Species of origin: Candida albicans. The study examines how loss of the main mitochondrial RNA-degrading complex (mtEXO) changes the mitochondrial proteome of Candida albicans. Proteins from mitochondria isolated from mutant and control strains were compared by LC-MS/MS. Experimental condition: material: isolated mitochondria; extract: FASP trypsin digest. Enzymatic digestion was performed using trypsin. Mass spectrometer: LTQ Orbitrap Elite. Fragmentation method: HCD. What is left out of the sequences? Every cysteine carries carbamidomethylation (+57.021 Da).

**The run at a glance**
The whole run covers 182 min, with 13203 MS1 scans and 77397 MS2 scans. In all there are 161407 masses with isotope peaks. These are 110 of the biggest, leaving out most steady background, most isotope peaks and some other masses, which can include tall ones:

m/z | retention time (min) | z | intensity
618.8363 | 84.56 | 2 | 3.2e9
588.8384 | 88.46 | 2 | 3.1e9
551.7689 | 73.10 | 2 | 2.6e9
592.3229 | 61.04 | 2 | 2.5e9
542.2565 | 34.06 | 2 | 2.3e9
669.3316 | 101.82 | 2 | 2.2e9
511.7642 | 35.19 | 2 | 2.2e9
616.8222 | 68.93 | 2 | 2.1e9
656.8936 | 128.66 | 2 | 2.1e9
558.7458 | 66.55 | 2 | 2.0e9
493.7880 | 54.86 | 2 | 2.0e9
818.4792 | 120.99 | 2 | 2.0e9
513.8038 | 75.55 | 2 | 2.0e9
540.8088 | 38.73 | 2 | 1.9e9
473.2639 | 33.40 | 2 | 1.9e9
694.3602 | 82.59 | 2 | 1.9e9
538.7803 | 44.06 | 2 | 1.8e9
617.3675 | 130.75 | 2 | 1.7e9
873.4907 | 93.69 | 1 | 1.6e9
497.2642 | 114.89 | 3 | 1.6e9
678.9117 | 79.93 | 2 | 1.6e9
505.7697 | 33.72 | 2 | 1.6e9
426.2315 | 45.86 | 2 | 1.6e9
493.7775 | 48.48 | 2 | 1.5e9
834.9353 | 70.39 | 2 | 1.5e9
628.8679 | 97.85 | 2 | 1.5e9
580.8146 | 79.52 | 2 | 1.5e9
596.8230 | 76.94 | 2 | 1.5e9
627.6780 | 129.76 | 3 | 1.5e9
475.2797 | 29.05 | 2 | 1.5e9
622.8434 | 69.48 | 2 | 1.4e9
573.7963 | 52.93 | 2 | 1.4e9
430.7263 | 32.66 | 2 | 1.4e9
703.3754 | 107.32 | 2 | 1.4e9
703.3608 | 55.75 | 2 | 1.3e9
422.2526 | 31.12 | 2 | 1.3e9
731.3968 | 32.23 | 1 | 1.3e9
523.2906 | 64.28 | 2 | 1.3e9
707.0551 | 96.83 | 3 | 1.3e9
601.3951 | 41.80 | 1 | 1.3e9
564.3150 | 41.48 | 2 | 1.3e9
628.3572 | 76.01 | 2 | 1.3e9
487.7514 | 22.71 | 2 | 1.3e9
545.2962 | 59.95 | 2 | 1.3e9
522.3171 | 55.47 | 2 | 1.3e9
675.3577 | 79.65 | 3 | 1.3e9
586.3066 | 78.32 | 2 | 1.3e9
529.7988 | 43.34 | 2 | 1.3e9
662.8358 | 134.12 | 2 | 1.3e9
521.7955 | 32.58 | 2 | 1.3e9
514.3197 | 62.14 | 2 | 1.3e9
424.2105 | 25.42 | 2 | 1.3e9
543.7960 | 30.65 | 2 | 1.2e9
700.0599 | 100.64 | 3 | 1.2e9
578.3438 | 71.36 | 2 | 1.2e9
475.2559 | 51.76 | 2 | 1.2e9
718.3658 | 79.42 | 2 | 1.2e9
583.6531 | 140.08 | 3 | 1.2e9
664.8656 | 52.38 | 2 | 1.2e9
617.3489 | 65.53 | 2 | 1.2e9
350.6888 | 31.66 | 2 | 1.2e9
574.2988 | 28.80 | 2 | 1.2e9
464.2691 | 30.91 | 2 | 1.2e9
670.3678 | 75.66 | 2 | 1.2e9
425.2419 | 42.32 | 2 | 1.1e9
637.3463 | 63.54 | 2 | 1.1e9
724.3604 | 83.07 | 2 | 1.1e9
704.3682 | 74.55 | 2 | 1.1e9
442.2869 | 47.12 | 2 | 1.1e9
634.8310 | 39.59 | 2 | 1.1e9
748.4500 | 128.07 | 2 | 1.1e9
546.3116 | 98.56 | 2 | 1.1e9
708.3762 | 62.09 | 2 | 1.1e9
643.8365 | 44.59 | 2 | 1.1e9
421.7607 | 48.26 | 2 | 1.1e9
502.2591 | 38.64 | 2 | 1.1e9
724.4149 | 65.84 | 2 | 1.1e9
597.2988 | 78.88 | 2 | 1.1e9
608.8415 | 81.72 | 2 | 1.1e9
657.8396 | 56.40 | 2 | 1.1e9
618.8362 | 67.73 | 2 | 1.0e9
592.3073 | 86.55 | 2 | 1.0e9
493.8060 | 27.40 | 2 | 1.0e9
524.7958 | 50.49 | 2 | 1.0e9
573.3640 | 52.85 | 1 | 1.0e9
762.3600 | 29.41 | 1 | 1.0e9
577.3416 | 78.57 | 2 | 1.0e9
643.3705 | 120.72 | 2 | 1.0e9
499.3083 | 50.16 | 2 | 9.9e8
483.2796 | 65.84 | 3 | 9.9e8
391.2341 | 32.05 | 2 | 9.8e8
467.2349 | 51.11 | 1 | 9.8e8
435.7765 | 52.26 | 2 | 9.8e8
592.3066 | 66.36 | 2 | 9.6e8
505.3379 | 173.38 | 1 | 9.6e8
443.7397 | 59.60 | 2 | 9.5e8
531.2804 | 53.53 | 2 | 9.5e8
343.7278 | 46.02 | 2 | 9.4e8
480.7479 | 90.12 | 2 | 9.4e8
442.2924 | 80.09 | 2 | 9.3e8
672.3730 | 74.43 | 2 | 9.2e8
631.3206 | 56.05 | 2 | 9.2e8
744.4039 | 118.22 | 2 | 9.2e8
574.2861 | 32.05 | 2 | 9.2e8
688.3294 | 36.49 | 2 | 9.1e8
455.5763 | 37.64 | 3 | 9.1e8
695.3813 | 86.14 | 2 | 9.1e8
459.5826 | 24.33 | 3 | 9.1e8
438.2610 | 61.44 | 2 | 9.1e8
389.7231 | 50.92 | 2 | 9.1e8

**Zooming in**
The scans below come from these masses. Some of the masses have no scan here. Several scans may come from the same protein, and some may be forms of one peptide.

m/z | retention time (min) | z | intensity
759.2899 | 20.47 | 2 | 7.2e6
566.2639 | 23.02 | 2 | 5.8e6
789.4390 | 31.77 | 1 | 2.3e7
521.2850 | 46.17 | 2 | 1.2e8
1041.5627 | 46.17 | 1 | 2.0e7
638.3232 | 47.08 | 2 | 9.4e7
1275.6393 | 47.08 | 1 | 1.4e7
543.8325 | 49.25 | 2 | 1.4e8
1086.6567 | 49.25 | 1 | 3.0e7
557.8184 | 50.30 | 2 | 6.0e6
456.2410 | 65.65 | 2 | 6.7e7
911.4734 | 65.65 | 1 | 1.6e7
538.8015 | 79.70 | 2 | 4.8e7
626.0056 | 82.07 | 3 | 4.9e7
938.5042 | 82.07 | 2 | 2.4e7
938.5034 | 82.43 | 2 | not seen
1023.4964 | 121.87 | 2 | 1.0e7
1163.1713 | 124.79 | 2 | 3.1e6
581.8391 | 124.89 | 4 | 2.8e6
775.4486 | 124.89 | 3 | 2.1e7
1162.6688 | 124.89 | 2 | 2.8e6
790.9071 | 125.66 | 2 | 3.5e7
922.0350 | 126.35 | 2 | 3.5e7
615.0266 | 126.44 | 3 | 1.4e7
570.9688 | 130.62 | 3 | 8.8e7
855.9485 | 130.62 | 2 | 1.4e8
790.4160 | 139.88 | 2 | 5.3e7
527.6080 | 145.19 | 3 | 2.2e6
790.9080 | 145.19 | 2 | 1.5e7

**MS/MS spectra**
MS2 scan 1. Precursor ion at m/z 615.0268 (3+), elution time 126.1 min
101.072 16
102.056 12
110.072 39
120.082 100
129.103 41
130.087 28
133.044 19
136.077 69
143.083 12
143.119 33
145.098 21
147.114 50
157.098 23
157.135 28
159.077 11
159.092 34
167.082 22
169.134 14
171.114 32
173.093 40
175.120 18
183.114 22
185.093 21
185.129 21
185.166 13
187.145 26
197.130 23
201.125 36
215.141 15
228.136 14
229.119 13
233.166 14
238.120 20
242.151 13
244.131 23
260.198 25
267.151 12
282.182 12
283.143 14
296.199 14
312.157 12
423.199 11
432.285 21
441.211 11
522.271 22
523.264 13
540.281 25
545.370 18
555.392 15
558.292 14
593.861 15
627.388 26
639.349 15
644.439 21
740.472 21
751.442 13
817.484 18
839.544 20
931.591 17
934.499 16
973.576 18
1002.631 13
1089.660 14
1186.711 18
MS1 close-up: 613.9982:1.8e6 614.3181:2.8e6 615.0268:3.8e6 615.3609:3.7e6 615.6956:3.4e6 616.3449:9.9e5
Fragment assignments:
y1 +K: 147.114
y2 +L: 260.198
y4 +TA: 432.285
y5 +I: 545.370
y6 +V: 644.439
y9 +SSL: 931.591
y10 +A: 1002.631
y11 +S: 1089.660
y12 +P: 1186.711
y12++: 593.861
b6: 558.292
y1-H2O: 129.103
y1-NH3: 130.087
b3-H2O: 283.143
b5-H2O: 441.211
b6-H2O: 540.281
b7-H2O: 639.349
a1: 101.072
internal ATA: 244.131
internal VVP: 296.199
Interpretation: QATASVVPSASSLVITALK [99%]

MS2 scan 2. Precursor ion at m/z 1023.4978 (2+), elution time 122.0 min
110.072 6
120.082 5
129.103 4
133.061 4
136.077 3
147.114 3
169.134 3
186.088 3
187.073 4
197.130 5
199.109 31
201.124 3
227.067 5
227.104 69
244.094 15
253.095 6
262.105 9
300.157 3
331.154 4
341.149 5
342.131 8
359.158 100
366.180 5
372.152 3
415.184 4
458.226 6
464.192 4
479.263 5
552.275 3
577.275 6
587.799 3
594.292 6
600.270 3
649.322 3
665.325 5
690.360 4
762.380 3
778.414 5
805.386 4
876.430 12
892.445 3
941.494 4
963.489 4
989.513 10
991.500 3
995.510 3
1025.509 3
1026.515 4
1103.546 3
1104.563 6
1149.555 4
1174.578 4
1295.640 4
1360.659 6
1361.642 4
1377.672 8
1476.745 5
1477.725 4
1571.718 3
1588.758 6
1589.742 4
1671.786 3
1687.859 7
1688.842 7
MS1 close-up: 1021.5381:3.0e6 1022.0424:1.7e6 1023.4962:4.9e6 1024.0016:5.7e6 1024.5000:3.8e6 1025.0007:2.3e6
Fragment assignments:
y1 +N: 133.061
y2 +E: 262.105
y3 +P: 359.158
y4 +V: 458.226
b4: 464.192
b5 +I: 577.275
b6 +I: 690.360
b7 +D: 805.386
b8 +A: 876.430
b9 +I: 989.513
b10 +N: 1103.546
b10++: 552.275
b11 +A: 1174.578
b11++: 587.799
b13 +GE: 1360.659
b15 +ID: 1588.758
y2-H2O: 244.094
y3-H2O: 341.149
y3-NH3: 342.131
b3-H2O: 331.154
internal VP-CO: 169.134
internal NA: 186.088
internal DA: 187.073
internal VP: 197.130
internal PE-CO: 199.109
internal PE: 227.104
internal HD: 253.095
internal IDA: 300.157
internal HDI: 366.180
internal NAGE: 372.152
internal GEID: 415.184
internal HDII: 479.263
H immonium: 110.072
Interpretation: NPHDIIDAINAGEIDVPEN [99%]

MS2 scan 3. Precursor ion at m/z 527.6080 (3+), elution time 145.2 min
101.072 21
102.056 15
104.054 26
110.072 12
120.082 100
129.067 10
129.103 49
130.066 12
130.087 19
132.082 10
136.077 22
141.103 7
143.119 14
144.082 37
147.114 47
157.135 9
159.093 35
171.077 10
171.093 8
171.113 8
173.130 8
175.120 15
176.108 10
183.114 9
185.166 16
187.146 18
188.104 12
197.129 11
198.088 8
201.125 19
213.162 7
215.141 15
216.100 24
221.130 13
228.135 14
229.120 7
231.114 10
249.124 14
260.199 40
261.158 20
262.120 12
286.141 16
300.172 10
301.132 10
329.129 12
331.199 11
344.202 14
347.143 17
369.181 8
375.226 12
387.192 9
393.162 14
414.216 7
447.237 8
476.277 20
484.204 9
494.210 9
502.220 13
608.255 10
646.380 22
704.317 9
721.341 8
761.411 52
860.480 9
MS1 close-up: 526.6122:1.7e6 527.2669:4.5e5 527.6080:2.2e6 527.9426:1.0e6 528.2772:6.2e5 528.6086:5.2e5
Fragment assignments:
y1 +K: 147.114
y2 +I: 260.199
y3 +D: 375.226
y4 +T: 476.277
y6 +GL: 646.380
y7 +N(+0.98): 761.411
y8 +V: 860.480
b2 +NT: 216.100
b3 +M: 347.143
b4 +F: 494.210
b5 +N: 608.255
b6 +I: 721.341
y1-H2O: 129.103
y1-NH3: 130.087
b2-H2O: 198.088
b3-H2O: 329.129
b6-NH3: 704.317
a2: 188.104
internal GL-CO: 143.119
internal GL: 171.113
internal IV-CO: 185.166
internal LT-CO: 187.146
internal LT-H2O: 197.129
internal DI-CO: 201.125
internal IV: 213.162
internal LT: 215.141
internal NI: 228.135
internal DI: 229.120
internal FN: 262.120
internal N(+0.98)GL: 286.141
internal N(+0.98)GLT: 387.192
internal MFN: 393.162
M immonium: 104.054
F immonium: 120.082
Interpretation: NTMFNIVN(+0.98)GLTDIK [90%]

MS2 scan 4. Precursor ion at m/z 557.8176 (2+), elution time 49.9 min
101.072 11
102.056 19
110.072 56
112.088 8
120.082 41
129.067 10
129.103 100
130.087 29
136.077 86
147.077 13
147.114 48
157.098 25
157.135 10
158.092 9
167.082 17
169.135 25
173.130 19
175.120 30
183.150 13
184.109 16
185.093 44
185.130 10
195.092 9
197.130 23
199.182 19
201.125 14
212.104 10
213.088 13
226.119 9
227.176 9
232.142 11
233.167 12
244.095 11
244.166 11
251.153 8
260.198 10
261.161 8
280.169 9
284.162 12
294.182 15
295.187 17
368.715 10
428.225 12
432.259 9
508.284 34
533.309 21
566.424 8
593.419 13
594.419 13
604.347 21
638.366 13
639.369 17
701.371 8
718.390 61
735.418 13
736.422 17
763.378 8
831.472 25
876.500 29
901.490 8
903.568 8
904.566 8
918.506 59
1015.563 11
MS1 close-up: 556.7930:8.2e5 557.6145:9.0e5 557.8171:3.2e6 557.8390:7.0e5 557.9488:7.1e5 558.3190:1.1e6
Fragment assignments:
y1 +R: 175.120
y4 +VAS: 432.259
y5 +T: 533.309
y6 +A: 604.347
y7 +N: 718.390
y8 +I: 831.472
y9 +S: 918.506
y10 +P: 1015.563
y10++: 508.284
b2 +VP: 197.130
b3 +S: 284.162
y1-NH3: 158.092
a2: 169.135
R-NH3 immonium: 112.088
Interpretation: VPSINATVASR [99%]

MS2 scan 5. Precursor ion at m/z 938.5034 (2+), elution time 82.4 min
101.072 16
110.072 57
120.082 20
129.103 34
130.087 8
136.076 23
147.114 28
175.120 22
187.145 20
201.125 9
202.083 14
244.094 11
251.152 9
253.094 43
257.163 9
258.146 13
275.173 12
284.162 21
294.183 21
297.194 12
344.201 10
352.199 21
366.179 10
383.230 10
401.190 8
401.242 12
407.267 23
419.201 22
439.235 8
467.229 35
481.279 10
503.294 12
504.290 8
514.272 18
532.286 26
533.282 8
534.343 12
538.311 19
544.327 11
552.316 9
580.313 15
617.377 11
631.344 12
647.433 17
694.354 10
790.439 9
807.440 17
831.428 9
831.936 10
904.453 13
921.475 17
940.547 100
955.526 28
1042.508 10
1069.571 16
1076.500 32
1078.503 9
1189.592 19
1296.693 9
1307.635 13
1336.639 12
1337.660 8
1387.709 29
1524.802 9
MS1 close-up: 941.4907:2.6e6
Fragment assignments:
y1 +K: 147.114
y2 +Q: 275.173
y5 +NLE: 631.344
y8 +PNL: 955.526
y9 +N: 1069.571
y11 +NI: 1296.693
y13 +DI: 1524.802
y14++ +H: 831.428
b3 +TLH: 352.199
b4 +D: 467.229
b5 +I: 580.313
b6 +N: 694.354
b7 +I: 807.440
b8 +N: 921.475
y1-H2O: 129.103
y1-NH3: 130.087
y2-H2O: 257.163
y2-NH3: 258.146
b8-NH3: 904.453
a2: 187.145
a4: 439.235
a5: 552.316
internal LHD: 366.179
Q immonium: 101.072
H immonium: 110.072
y14++ 13C: 831.936
Interpretation: TLHDININPNLNLEQK [99%]

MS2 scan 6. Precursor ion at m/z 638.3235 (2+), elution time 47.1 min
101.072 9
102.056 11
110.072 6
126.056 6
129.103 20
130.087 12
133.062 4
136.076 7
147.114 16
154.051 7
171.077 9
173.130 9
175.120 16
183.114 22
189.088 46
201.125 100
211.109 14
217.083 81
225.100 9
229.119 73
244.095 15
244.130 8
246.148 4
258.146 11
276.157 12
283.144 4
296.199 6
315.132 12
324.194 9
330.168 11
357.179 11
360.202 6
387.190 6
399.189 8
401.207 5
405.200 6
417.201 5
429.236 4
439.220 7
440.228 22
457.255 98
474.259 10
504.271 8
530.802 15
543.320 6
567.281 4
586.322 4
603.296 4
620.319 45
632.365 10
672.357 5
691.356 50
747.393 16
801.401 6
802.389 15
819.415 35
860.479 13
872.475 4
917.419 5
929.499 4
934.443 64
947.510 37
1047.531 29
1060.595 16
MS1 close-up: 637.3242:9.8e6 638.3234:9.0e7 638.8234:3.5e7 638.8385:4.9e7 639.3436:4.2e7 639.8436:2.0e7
Fragment assignments:
y1 +R: 175.120
y3 +GQ: 360.202
y4 +P: 457.255
y5 +Y: 620.319
y6 +A: 691.356
y7 +Q: 819.415
y8 +D: 934.443
y9 +I: 1047.531
b2 +EV: 229.119
y4-NH3: 440.228
y5-NH3: 603.296
y7-NH3: 802.389
y8-NH3: 917.419
b2-H2O: 211.109
b3-H2O: 324.194
b4-H2O: 439.220
b5-H2O: 567.281
a1: 102.056
a2: 201.125
internal DQ: 244.095
internal PGQ: 283.144
internal DQA: 315.132
internal IDQ: 357.179
Q immonium: 101.072
Y immonium: 136.076
Interpretation: EVIDQAYPGQR [99%]
Probable second peptide in the scan: SELSLDKVEEK, 2+, precursor 638.84. Ions: y1 147.114, b2 217.083, y2 276.157, b3 330.168, y3 405.200, b4 417.201, y4 504.271, y5 632.365, y6 747.393, y7 860.479, b8 872.475, y8 947.510, y9 1060.595

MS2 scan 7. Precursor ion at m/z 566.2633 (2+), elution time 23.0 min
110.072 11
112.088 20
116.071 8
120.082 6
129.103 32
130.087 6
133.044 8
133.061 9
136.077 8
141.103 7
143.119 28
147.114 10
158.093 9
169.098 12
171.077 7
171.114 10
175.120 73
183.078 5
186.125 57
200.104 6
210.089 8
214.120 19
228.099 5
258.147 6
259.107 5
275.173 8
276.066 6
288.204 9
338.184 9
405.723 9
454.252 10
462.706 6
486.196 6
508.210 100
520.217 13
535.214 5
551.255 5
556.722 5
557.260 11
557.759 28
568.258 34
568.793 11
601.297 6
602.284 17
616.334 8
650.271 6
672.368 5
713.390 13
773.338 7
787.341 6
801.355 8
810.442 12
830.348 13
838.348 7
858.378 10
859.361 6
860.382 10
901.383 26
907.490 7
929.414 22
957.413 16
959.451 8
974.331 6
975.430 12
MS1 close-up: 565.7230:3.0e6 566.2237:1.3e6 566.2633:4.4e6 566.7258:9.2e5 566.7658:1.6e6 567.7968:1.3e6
Fragment assignments:
y1 +R: 175.120
y2 +Y: 338.184
y9: 975.430
b9: 957.413
y1-NH3: 158.093
a9: 929.414
p-H2O++: 557.260
p-NH3++: 557.759
R-NH3 immonium: 112.088
Y immonium: 136.077
Interpretation: RDTYGGSGYR [70%]

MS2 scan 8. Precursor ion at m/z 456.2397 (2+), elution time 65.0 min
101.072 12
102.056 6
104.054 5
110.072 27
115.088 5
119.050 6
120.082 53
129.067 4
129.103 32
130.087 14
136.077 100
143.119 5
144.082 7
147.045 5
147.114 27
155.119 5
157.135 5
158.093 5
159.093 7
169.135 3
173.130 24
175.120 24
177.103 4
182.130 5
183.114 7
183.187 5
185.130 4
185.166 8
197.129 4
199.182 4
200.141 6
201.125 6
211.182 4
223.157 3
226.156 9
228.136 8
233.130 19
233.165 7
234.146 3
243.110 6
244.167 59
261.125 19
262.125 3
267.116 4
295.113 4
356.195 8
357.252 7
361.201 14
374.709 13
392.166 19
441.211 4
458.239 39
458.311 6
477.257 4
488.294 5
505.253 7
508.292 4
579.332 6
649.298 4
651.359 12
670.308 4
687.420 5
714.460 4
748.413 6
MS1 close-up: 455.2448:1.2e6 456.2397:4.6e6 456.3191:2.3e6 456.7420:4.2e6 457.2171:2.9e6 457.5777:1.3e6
Fragment assignments:
y1 +K: 147.114
y2 +P: 244.167
y3 +L: 357.252
y4 +M: 488.294
y5 +Y: 651.359
y6 +P: 748.413
y6++: 374.709
b2 +YP: 261.125
y1-H2O: 129.103
y1-NH3: 130.087
y2-H2O: 226.156
a2: 233.130
internal PYM: 392.166
internal PYML: 505.253
M immonium: 104.054
Y immonium: 136.077
Interpretation: YPYMLPK [99%]

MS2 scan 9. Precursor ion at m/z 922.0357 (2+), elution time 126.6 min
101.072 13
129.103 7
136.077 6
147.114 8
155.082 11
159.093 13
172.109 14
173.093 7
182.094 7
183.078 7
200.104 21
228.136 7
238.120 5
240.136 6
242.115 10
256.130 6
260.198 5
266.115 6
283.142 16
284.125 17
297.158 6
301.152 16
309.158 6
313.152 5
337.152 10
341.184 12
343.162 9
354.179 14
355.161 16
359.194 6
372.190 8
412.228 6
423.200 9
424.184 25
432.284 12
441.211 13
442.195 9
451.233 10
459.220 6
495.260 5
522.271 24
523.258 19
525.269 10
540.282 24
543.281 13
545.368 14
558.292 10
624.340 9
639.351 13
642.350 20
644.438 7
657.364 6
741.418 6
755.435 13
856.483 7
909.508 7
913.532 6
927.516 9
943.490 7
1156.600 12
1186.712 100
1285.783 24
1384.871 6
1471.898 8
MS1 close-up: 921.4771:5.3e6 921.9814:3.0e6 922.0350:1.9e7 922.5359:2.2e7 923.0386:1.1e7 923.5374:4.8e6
The same neutral mass as scan 1, at another charge and at about the same time. Shared peaks include scan 1's b6, y1, y2, y4, y5, y6 and y12.
Fragment assignments:
y1 +K: 147.114
y2 +L: 260.198
y4 +TA: 432.284
y5 +I: 545.368
y6 +V: 644.438
y12: 1186.712
y13 +V: 1285.783
b2 +QA: 200.104
b3 +T: 301.152
b4 +A: 372.190
b5 +S: 459.220
b6 +V: 558.292
b7 +V: 657.364
y1-H2O: 129.103
b2-H2O: 182.094
b2-NH3: 183.078
b3-H2O: 283.142
b3-NH3: 284.125
b4-H2O: 354.179
b4-NH3: 355.161
b5-H2O: 441.211
b5-NH3: 442.195
b6-H2O: 540.282
b7-H2O: 639.351
a1: 101.072
a2: 172.109
internal AT-H2O: 155.082
internal AT: 173.093
internal PSA-H2O: 238.120
internal PSA: 256.130
internal PSAS: 343.162
internal TASV: 359.194
internal PSASSL: 543.281
Interpretation: QATASVVPSASSLVITALK [99%]

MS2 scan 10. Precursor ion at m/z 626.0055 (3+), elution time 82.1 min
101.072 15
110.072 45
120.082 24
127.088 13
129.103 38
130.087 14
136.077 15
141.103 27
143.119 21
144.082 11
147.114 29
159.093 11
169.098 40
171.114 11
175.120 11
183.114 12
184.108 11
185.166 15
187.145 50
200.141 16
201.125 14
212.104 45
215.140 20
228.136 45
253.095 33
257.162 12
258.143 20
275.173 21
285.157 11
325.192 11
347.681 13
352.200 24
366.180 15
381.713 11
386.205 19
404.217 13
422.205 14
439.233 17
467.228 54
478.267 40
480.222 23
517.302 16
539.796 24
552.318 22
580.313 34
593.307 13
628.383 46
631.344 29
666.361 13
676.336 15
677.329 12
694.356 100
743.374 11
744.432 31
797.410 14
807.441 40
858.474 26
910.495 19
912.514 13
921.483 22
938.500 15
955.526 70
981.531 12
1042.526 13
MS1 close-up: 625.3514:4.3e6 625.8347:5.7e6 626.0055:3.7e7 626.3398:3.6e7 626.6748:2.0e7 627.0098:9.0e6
The same neutral mass as scan 5, at another charge and at about the same time. The peaks in common include scan 5's b5, b6, b7, b8, y1, y2, y5 and y8.
Fragment assignments:
y1 +K: 147.114
y2 +Q: 275.173
y3 +E: 404.217
y4 +L: 517.302
y5 +N: 631.344
y6 +L: 744.432
y7 +N: 858.474
y8 +P: 955.526
y8++: 478.267
b2 +TL: 215.140
b3 +H: 352.200
b4 +D: 467.228
b5 +I: 580.313
b6 +N: 694.356
b6++: 347.681
b7 +I: 807.441
b8 +N: 921.483
y1-H2O: 129.103
y1-NH3: 130.087
y2-H2O: 257.162
y2-NH3: 258.143
y3-H2O: 386.205
y8-NH3: 938.500
b6-NH3: 677.329
a2: 187.145
a4: 439.233
a5: 552.318
a6: 666.361
internal NP-CO: 184.108
internal IN-CO: 200.141
internal NP: 212.104
internal IN: 228.136
internal HD: 253.095
internal INP: 325.192
internal LHD: 366.180
internal HDIN: 480.222
Q immonium: 101.072
H immonium: 110.072
Interpretation: TLHDININPNLNLEQK [99%]

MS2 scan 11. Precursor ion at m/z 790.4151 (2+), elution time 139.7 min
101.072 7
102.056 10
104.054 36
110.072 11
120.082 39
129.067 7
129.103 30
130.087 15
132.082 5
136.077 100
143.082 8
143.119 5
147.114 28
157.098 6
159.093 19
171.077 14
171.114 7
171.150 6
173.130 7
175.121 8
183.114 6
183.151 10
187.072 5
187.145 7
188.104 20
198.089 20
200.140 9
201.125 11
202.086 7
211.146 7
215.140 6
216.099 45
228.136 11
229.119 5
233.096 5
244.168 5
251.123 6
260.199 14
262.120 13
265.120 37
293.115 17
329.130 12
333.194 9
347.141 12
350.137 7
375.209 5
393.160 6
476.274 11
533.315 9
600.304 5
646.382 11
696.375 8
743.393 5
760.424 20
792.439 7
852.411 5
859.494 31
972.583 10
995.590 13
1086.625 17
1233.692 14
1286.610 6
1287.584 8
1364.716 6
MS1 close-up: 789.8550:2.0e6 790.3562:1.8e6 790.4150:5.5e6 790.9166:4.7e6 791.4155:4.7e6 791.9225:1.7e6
Against scan 3, this peptide measures about 0.99 Da lighter. Shared peaks include that scan's b2, b3, y1, y2, y4 and y6. Shifted by that mass: that scan's y7 to 760.424, y8 to 859.494.
Fragment assignments:
y1 +K: 147.114
y2 +I: 260.199
y4 +TD: 476.274
y6 +GL: 646.382
y7 +N: 760.424
y8 +V: 859.494
y9 +I: 972.583
y10 +N: 1086.625
y11 +F: 1233.692
b2 +NT: 216.099
b3 +M: 347.141
y1-H2O: 129.103
y1-NH3: 130.087
y7-NH3: 743.393
b2-H2O: 198.089
b3-H2O: 329.130
a2: 188.104
internal GL-CO: 143.119
internal GL: 171.114
internal LT-CO: 187.145
internal NI-CO: 200.140
internal DI-CO: 201.125
internal LT: 215.140
internal NI: 228.136
internal DI: 229.119
internal TM: 233.096
internal FN: 262.120
internal MFN: 393.160
M immonium: 104.054
F immonium: 120.082
Interpretation: NTMFNIVNGLTDIK [99%]

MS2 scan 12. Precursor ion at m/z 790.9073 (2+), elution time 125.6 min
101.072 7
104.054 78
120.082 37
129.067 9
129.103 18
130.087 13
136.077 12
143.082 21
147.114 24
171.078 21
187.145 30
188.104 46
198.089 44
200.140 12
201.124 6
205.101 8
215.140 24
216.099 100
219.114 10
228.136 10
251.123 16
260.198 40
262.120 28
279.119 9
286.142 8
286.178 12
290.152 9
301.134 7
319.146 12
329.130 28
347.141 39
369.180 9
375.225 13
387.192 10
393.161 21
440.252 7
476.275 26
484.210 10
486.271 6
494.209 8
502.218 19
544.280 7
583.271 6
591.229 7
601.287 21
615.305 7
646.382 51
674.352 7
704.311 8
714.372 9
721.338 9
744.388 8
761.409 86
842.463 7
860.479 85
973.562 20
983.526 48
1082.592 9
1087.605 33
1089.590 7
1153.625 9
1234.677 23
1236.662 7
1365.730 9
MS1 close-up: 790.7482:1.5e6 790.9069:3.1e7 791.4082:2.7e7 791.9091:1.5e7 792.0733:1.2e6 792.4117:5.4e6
The same neutral mass as scan 3, in a different charge state, but 20 min earlier. Shared peaks include that scan's b6, y1, y2, y3, y4, y6, y7 and y8.
Fragment assignments:
y1 +K: 147.114
y2 +I: 260.198
y3 +D: 375.225
y4 +T: 476.275
y6 +GL: 646.382
y7 +N(+0.98): 761.409
y8 +V: 860.479
y9 +I: 973.562
y10 +N: 1087.605
y11 +F: 1234.677
b2 +NT: 216.099
b3 +M: 347.141
b4 +F: 494.209
b6 +NI: 721.338
y1-H2O: 129.103
y1-NH3: 130.087
y7-NH3: 744.388
y8-H2O: 842.463
y12-H2O++: 674.352
b2-H2O: 198.089
b3-H2O: 329.130
b5-NH3: 591.229
b6-NH3: 704.311
a2: 188.104
a3: 319.146
internal LT-CO: 187.145
internal NI-CO: 200.140
internal LT: 215.140
internal NI: 228.136
internal MF-CO: 251.123
internal FN: 262.120
internal MF: 279.119
internal N(+0.98)GL: 286.142
internal N(+0.98)GLT: 387.192
internal MFN: 393.161
M immonium: 104.054
F immonium: 120.082
Interpretation: NTMFNIVN(+0.98)GLTDIK [99%]

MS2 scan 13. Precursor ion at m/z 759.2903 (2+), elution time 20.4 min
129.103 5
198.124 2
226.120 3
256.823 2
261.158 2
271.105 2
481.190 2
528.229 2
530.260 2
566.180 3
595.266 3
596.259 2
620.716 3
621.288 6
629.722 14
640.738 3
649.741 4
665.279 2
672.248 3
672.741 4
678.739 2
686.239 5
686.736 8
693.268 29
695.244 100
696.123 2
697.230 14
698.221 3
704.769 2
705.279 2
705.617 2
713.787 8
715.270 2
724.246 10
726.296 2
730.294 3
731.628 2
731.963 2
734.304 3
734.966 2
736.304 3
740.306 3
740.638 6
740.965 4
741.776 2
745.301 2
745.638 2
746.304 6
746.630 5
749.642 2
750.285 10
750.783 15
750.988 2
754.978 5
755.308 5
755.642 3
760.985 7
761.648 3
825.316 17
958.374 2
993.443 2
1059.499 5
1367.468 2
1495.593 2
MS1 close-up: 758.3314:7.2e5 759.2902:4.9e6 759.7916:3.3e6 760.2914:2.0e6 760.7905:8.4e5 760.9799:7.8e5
Fragment assignments: none made
Interpretation: no confident match

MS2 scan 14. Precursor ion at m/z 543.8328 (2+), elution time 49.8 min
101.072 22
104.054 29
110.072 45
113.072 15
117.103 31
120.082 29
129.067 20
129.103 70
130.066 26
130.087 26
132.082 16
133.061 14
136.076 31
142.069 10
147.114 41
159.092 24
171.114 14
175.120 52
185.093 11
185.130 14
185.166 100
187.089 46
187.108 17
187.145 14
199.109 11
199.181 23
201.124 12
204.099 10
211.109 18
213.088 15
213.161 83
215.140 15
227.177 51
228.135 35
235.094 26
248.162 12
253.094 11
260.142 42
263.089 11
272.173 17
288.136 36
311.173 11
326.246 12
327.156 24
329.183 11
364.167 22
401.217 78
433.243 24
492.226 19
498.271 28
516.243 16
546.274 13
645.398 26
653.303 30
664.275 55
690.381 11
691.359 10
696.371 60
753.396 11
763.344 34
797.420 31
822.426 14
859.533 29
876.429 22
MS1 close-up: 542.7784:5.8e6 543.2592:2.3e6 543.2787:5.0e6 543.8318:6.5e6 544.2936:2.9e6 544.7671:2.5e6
Fragment assignments:
y1 +K: 147.114
y2 +T: 248.162
y4 +GQ: 433.243
y6 +VL: 645.398
y8 +TI: 859.533
b2 +VQ: 228.135
b3 +T: 329.183
y1-H2O: 129.103
y1-NH3: 130.087
b2-NH3: 211.109
b3-H2O: 311.173
Q immonium: 101.072
Interpretation: VQTIVLGQTK [90%]
Probable second peptide in the scan: TWTPTPPER, 2+, precursor 542.78. Ions: y1 175.120, b2 288.136, y3 401.217, y4 498.271, y6 696.371, y7 797.420

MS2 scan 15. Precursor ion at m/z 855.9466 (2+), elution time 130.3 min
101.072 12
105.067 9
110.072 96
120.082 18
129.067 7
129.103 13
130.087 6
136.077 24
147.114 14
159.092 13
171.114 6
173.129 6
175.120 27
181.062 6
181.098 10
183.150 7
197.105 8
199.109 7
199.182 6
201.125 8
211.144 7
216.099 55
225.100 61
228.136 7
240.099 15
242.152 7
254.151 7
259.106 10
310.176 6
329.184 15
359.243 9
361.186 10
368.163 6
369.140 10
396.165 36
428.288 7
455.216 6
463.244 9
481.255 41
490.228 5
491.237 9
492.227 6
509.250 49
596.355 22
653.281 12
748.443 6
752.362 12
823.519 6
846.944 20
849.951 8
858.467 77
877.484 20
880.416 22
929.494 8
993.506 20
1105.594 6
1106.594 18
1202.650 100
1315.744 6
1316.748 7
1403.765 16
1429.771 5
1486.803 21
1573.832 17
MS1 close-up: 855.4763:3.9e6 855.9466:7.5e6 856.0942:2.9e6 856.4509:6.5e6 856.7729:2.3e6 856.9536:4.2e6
Fragment assignments:
y1 +R: 175.120
y3 +IA: 359.243
y6 +IFE: 748.443
y7 +E: 877.484
y9 +LD: 1105.594
y10 +P: 1202.650
y11 +I: 1315.744
y12 +N: 1429.771
y13 +G: 1486.803
y14 +S: 1573.832
b2 +HS: 225.100
b4 +GN: 396.165
b5 +I: 509.250
b5-H2O: 491.237
b5-NH3: 492.227
a2: 197.105
a5: 481.255
p-H2O++: 846.944
internal IP-CO: 183.150
internal IP: 211.144
internal NI: 228.136
internal SGN: 259.106
internal PLDE: 455.216
H immonium: 110.072
F immonium: 120.082
y11 13C: 1316.748
Interpretation: HSGNIPLDEIFEIAR [99%]
Probable second peptide in the scan: SQIFSTAADNQPTVLIQVYEGER, 3+, precursor 856.10. Ions: b2 216.099, b3 329.184, y3 361.186, y4 490.228, y6 752.362, y7 880.416, y8 993.506, y9 1106.594, y12 1403.765

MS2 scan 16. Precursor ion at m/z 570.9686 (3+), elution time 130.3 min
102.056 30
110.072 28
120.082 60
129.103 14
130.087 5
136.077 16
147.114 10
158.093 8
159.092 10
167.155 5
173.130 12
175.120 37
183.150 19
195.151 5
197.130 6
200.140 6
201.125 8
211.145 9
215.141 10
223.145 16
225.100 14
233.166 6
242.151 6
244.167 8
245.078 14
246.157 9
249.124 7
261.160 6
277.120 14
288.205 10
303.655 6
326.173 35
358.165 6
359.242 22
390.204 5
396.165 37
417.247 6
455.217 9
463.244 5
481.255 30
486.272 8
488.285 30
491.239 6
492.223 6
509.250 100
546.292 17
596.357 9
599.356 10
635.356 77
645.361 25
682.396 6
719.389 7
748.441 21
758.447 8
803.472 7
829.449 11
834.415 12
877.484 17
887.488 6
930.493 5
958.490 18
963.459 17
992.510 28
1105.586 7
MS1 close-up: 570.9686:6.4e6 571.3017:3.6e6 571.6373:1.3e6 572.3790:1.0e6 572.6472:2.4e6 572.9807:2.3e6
The same neutral mass as scan 15, at another charge and at about the same time. Shared peaks include scan 15's b2, b4, b5, y1, y3, y6, y7 and y9.
Fragment assignments:
y1 +R: 175.120
y2 +A: 246.157
y3 +I: 359.242
y4 +E: 488.285
y5 +F: 635.356
y6 +I: 748.441
y7 +E: 877.484
y8 +D: 992.510
y9 +L: 1105.586
b2 +HS: 225.100
b4 +GN: 396.165
b5 +I: 509.250
b6++ +P: 303.655
b7 +L: 719.389
b8 +D: 834.415
b9 +E: 963.459
y1-NH3: 158.093
b5-H2O: 491.239
b5-NH3: 492.223
a5: 481.255
internal IP-CO: 183.150
internal IP: 211.145
internal IF-CO: 233.166
internal DE: 245.078
internal FE-CO: 249.124
internal IF: 261.160
internal FE: 277.120
internal PLD: 326.173
internal LDE: 358.165
internal EIF: 390.204
internal PLDE: 455.217
E immonium: 102.056
H immonium: 110.072
F immonium: 120.082
Interpretation: HSGNIPLDEIFEIAR [99%]

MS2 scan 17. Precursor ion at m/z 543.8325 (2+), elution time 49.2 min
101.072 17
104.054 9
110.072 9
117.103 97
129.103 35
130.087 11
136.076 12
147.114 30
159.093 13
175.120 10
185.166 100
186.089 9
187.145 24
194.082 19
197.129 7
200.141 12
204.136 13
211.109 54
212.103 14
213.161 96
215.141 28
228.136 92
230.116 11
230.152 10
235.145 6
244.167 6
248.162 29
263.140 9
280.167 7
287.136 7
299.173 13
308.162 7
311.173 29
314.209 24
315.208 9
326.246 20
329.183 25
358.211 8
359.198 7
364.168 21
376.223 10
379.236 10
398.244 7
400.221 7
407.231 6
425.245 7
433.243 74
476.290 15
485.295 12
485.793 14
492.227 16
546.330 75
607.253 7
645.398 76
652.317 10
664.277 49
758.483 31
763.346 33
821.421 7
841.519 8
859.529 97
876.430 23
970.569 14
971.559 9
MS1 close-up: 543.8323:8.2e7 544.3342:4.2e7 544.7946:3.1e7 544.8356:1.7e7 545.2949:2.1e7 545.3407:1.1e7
Same precursor as scan 14. Shared peaks include that scan's b2, b3, y1, y2, y4, y6 and y8.
Fragment assignments:
y1 +K: 147.114
y2 +T: 248.162
y3 +Q: 376.223
y4 +G: 433.243
y5 +L: 546.330
y6 +V: 645.398
y7 +I: 758.483
y8 +T: 859.529
b2 +VQ: 228.136
b3 +T: 329.183
y1-H2O: 129.103
y1-NH3: 130.087
y2-H2O: 230.152
y3-H2O: 358.211
y3-NH3: 359.198
y8-H2O: 841.519
y9-NH3: 970.569
y9-H2O++: 485.295
b2-NH3: 211.109
b3-H2O: 311.173
b4-NH3: 425.245
a2: 200.141
internal IV-CO: 185.166
internal GQ: 186.089
internal TI-CO: 187.145
internal TI-H2O: 197.129
internal QT-H2O: 212.103
internal IV: 213.161
internal TI: 215.141
internal QT: 230.116
internal GQT: 287.136
internal LGQ: 299.173
internal TIV: 314.209
internal IVL: 326.246
internal VLGQ: 398.244
internal LGQT: 400.221
Q immonium: 101.072
y9-H2O++ 13C: 485.793
Interpretation: VQTIVLGQTK [99%]

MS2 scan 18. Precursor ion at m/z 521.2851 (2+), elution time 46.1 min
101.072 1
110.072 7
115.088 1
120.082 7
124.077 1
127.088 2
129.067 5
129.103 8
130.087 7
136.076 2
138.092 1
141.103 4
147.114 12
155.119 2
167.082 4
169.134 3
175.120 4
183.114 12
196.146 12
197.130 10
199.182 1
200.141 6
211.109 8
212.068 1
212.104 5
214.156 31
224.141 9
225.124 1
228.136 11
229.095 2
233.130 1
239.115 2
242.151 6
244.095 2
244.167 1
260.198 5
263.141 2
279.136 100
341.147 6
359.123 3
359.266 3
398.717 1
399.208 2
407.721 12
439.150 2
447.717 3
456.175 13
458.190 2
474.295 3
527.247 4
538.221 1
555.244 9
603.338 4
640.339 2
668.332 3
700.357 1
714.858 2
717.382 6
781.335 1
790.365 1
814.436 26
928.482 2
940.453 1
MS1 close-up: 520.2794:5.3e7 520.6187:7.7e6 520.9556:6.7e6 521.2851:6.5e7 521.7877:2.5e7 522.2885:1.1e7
Fragment assignments:
y1 +K: 147.114
y2 +L: 260.198
y3 +V: 359.266
y4 +D: 474.295
y5 +E: 603.338
y6 +N: 717.382
y7 +P: 814.436
y7++: 407.721
y8 +N: 928.482
b2 +IN: 228.136
y1-H2O: 129.103
y1-NH3: 130.087
y6-NH3: 700.357
y7-H2O++: 398.717
y7-NH3++: 399.208
b2-NH3: 211.109
a2: 200.141
internal PNE: 341.147
internal NED: 359.123
internal PNED: 456.175
internal NEDV: 458.190
internal PNEDV: 555.244
internal PNEDVL: 668.332
Interpretation: INPNEDVLK [99%]

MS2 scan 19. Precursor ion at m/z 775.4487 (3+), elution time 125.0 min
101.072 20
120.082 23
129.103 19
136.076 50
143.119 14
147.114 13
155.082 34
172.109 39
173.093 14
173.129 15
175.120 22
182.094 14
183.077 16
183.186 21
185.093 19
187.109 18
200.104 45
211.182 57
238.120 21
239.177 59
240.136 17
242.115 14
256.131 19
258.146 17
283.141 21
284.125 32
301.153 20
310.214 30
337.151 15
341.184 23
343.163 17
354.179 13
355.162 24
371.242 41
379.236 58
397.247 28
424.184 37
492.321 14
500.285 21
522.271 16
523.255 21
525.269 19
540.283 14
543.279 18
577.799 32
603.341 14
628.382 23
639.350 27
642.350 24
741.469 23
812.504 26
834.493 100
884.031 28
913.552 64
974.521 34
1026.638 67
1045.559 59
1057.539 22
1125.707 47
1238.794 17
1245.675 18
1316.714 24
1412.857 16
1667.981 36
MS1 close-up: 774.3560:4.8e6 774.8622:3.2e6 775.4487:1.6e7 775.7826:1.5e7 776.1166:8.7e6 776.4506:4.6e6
Compared with scan 1, the neutral mass is about 481.27 Da heavier. Moved by the same mass: scan 1's y1 to 628.382 (y5 here), y2 to 741.469 (y6 here), y4 to 913.552 (y8 here), y5 to 1026.638 (y9 here), y6 to 1125.707 (y10 here).
Fragment assignments:
y1 +R: 175.120
y3 +PV: 371.242
y4 +E: 500.285
y5 +K: 628.382
y6 +L: 741.469
y7 +A: 812.504
y8 +T: 913.552
y9 +I: 1026.638
y10 +V: 1125.707
y11 +L: 1238.794
y13 +SS: 1412.857
y16 +PSA: 1667.981
y16++: 834.493
y17++ +V: 884.031
b2 +QA: 200.104
b3 +T: 301.153
b2-H2O: 182.094
b2-NH3: 183.077
b3-H2O: 283.141
b3-NH3: 284.125
b4-H2O: 354.179
b4-NH3: 355.162
b6-H2O: 540.283
b7-H2O: 639.350
a1: 101.072
a2: 172.109
internal AT-H2O: 155.082
internal AT: 173.093
internal PS: 185.093
internal SV: 187.109
internal PSA-H2O: 238.120
internal KE-H2O: 240.136
internal PSA: 256.131
internal KE: 258.146
internal PSAS: 343.163
internal PSASSL: 543.279
Interpretation: QATASVVPSASSLVITALKEPVR [99%]

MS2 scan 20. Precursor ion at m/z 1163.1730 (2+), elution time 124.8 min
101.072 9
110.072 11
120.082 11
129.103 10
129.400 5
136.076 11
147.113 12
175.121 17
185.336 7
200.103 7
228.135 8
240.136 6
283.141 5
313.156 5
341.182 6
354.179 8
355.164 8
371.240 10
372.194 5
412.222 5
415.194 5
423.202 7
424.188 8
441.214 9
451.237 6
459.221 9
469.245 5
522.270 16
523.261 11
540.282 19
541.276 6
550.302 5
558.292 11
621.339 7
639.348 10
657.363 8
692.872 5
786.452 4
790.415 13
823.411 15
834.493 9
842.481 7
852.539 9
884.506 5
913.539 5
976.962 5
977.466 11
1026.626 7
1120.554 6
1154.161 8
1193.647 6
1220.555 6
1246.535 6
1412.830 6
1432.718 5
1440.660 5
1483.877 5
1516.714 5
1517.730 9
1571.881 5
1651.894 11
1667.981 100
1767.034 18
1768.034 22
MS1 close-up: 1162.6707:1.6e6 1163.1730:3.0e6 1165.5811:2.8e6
Fragment assignments:
y1 +R: 175.121
y3 +PV: 371.240
y8: 913.539
y9 +I: 1026.626
y13: 1412.830
y14 +A: 1483.877
y16 +PS: 1667.981
y16++: 834.493
y17 +V: 1767.034
b2 +QA: 200.103
b4 +TA: 372.194
b5 +S: 459.221
b6 +V: 558.292
b7 +V: 657.363
b3-H2O: 283.141
b4-H2O: 354.179
b4-NH3: 355.164
b5-H2O: 441.214
b6-H2O: 540.282
b7-H2O: 639.348
a1: 101.072
p-NH3++: 1154.161
y17 13C: 1768.034
Interpretation: QATASVVPSASSLVITALKEPVR picked at isotope +1 [99%]

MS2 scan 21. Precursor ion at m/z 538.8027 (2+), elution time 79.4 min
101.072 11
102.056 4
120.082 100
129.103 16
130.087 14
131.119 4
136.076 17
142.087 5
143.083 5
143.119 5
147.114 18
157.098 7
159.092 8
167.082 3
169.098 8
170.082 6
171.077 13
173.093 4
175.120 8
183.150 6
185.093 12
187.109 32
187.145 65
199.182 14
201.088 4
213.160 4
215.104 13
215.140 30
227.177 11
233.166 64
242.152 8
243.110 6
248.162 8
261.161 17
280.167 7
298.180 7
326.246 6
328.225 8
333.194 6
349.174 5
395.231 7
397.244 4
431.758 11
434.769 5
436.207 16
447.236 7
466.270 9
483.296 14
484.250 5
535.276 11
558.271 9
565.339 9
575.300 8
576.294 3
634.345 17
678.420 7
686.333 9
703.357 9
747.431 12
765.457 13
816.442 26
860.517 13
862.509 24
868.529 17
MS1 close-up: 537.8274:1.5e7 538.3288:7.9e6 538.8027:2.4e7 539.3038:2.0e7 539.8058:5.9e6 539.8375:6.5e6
Fragment assignments:
y1 +K: 147.114
y2 +W: 333.194
y3 +N: 447.236
y4 +Q: 575.300
y5 +Q: 703.357
y6 +L: 816.442
b2 +FI: 261.161
y1-H2O: 129.103
y1-NH3: 130.087
y4-NH3: 558.271
y5-NH3: 686.333
a2: 233.166
internal ILQQ: 483.296
Q immonium: 101.072
F immonium: 120.082
W immonium: 159.092
Interpretation: FILQQNWK [99%]
Probable second peptide in the scan: TLLIVVSSDK, 2+, precursor 537.83. Ions: b2 215.140, b3 328.225, y3 349.174, y4 436.207, y5 535.276, y6 634.345, y7 747.431, y8 860.517

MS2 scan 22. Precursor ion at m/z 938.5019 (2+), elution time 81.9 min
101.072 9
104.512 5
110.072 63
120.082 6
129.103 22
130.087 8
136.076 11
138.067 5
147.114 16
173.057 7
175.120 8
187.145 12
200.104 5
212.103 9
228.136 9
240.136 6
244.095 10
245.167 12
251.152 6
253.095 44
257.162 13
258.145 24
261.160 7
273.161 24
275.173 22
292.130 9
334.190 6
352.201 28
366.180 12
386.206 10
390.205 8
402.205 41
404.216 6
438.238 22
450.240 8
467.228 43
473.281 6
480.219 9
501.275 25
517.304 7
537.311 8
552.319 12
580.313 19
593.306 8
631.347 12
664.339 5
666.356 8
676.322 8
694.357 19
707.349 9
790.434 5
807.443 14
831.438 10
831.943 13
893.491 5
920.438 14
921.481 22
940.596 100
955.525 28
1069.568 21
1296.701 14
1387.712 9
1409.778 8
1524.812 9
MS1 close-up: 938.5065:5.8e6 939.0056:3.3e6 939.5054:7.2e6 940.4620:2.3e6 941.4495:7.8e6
Same precursor as scan 5. Shared peaks include that scan's y1, y2, y5, y8, y9, y11, y13 and y14++.
Fragment assignments:
y1 +K: 147.114
y2 +Q: 275.173
y3 +E: 404.216
y4 +L: 517.304
y5 +N: 631.347
y8 +PNL: 955.525
y9 +N: 1069.568
y11 +NI: 1296.701
y12 +I: 1409.778
y13 +D: 1524.812
y14++ +H: 831.438
b3 +TLH: 352.201
b4 +D: 467.228
b5 +I: 580.313
b6 +N: 694.357
b7 +I: 807.443
b8 +N: 921.481
y1-H2O: 129.103
y1-NH3: 130.087
y2-H2O: 257.162
y2-NH3: 258.145
y3-H2O: 386.206
b3-H2O: 334.190
a2: 187.145
a5: 552.319
a8: 893.491
internal NP: 212.103
internal IN: 228.136
internal LH: 251.152
internal HD: 253.095
internal LHD: 366.180
internal HDIN: 480.219
Q immonium: 101.072
H immonium: 110.072
y14++ 13C: 831.943
Interpretation: TLHDININPNLNLEQK [99%]

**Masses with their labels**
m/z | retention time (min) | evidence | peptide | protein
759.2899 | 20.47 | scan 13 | unknown | -
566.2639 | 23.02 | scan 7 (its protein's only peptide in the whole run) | RDTYGGSGYR (uncertain) | Uncharacterized protein (A0A1D8PEE1), if the peptide is right (rests on one peptide)
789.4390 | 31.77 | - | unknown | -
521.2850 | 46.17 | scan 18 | INPNEDVLK | Uncharacterized protein (A0A1D8PDC7)
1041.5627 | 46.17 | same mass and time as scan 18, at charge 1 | INPNEDVLK | Uncharacterized protein (A0A1D8PDC7)
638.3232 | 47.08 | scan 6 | EVIDQAYPGQR | Uncharacterized protein (A0A1D8PDC7)
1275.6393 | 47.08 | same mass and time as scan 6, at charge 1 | EVIDQAYPGQR | Uncharacterized protein (A0A1D8PDC7)
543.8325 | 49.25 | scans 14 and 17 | VQTIVLGQTK | Uncharacterized protein (A0A1D8PDC7)
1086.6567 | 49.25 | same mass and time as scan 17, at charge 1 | VQTIVLGQTK | Uncharacterized protein (A0A1D8PDC7)
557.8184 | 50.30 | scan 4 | VPSINATVASR | Uncharacterized protein (A0A1D8PDC7)
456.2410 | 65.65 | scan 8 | YPYMLPK | Uncharacterized protein (A0A1D8PDC7)
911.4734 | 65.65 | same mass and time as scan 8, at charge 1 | YPYMLPK | Uncharacterized protein (A0A1D8PDC7)
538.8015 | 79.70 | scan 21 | FILQQNWK | Uncharacterized protein (A0A1D8PDC7)
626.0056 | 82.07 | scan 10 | TLHDININPNLNLEQK | Uncharacterized protein (A0A1D8PDC7)
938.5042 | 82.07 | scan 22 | TLHDININPNLNLEQK | Uncharacterized protein (A0A1D8PDC7)
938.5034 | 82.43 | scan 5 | TLHDININPNLNLEQK | Uncharacterized protein (A0A1D8PDC7)
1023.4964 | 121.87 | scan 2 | NPHDIIDAINAGEIDVPEN | RPL12
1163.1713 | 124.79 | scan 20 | QATASVVPSASSLVITALKEPVR picked at isotope +1 | RPL12
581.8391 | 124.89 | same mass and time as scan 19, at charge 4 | QATASVVPSASSLVITALKEPVR | RPL12
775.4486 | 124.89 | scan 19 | QATASVVPSASSLVITALKEPVR | RPL12
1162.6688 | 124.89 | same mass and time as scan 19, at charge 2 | QATASVVPSASSLVITALKEPVR | RPL12
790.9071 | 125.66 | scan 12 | NTMFNIVN(+0.98)GLTDIK | Uncharacterized protein (A0A1D8PDC7)
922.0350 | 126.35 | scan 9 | QATASVVPSASSLVITALK | RPL12
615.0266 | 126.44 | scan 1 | QATASVVPSASSLVITALK | RPL12
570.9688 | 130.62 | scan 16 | HSGNIPLDEIFEIAR | RPL12
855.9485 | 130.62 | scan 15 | HSGNIPLDEIFEIAR | RPL12
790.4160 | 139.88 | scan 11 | NTMFNIVNGLTDIK | Uncharacterized protein (A0A1D8PDC7)
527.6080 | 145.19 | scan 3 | NTMFNIVN(+0.98)GLTDIK | Uncharacterized protein (A0A1D8PDC7)
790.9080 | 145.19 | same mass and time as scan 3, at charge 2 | NTMFNIVN(+0.98)GLTDIK | Uncharacterized protein (A0A1D8PDC7)

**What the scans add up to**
- Scans 1, 2, 9, 15, 16, 19 and 20: 4 peptides of Large ribosomal subunit protein uL11 (RPL12, Q5AJF7). These scans cover residues 68-90, 100-114 and 147-165 of its 165 residues.
- Scans 3, 4, 5, 6, 8, 10, 11, 12, 14, 17, 18, 21 and 22: 8 peptides of Uncharacterized protein (CAALFM_C104600CA, A0A1D8PDC7). These scans cover residues 215-225, 239-256, 259-275, 278-287 and 302-331 of its 345 residues.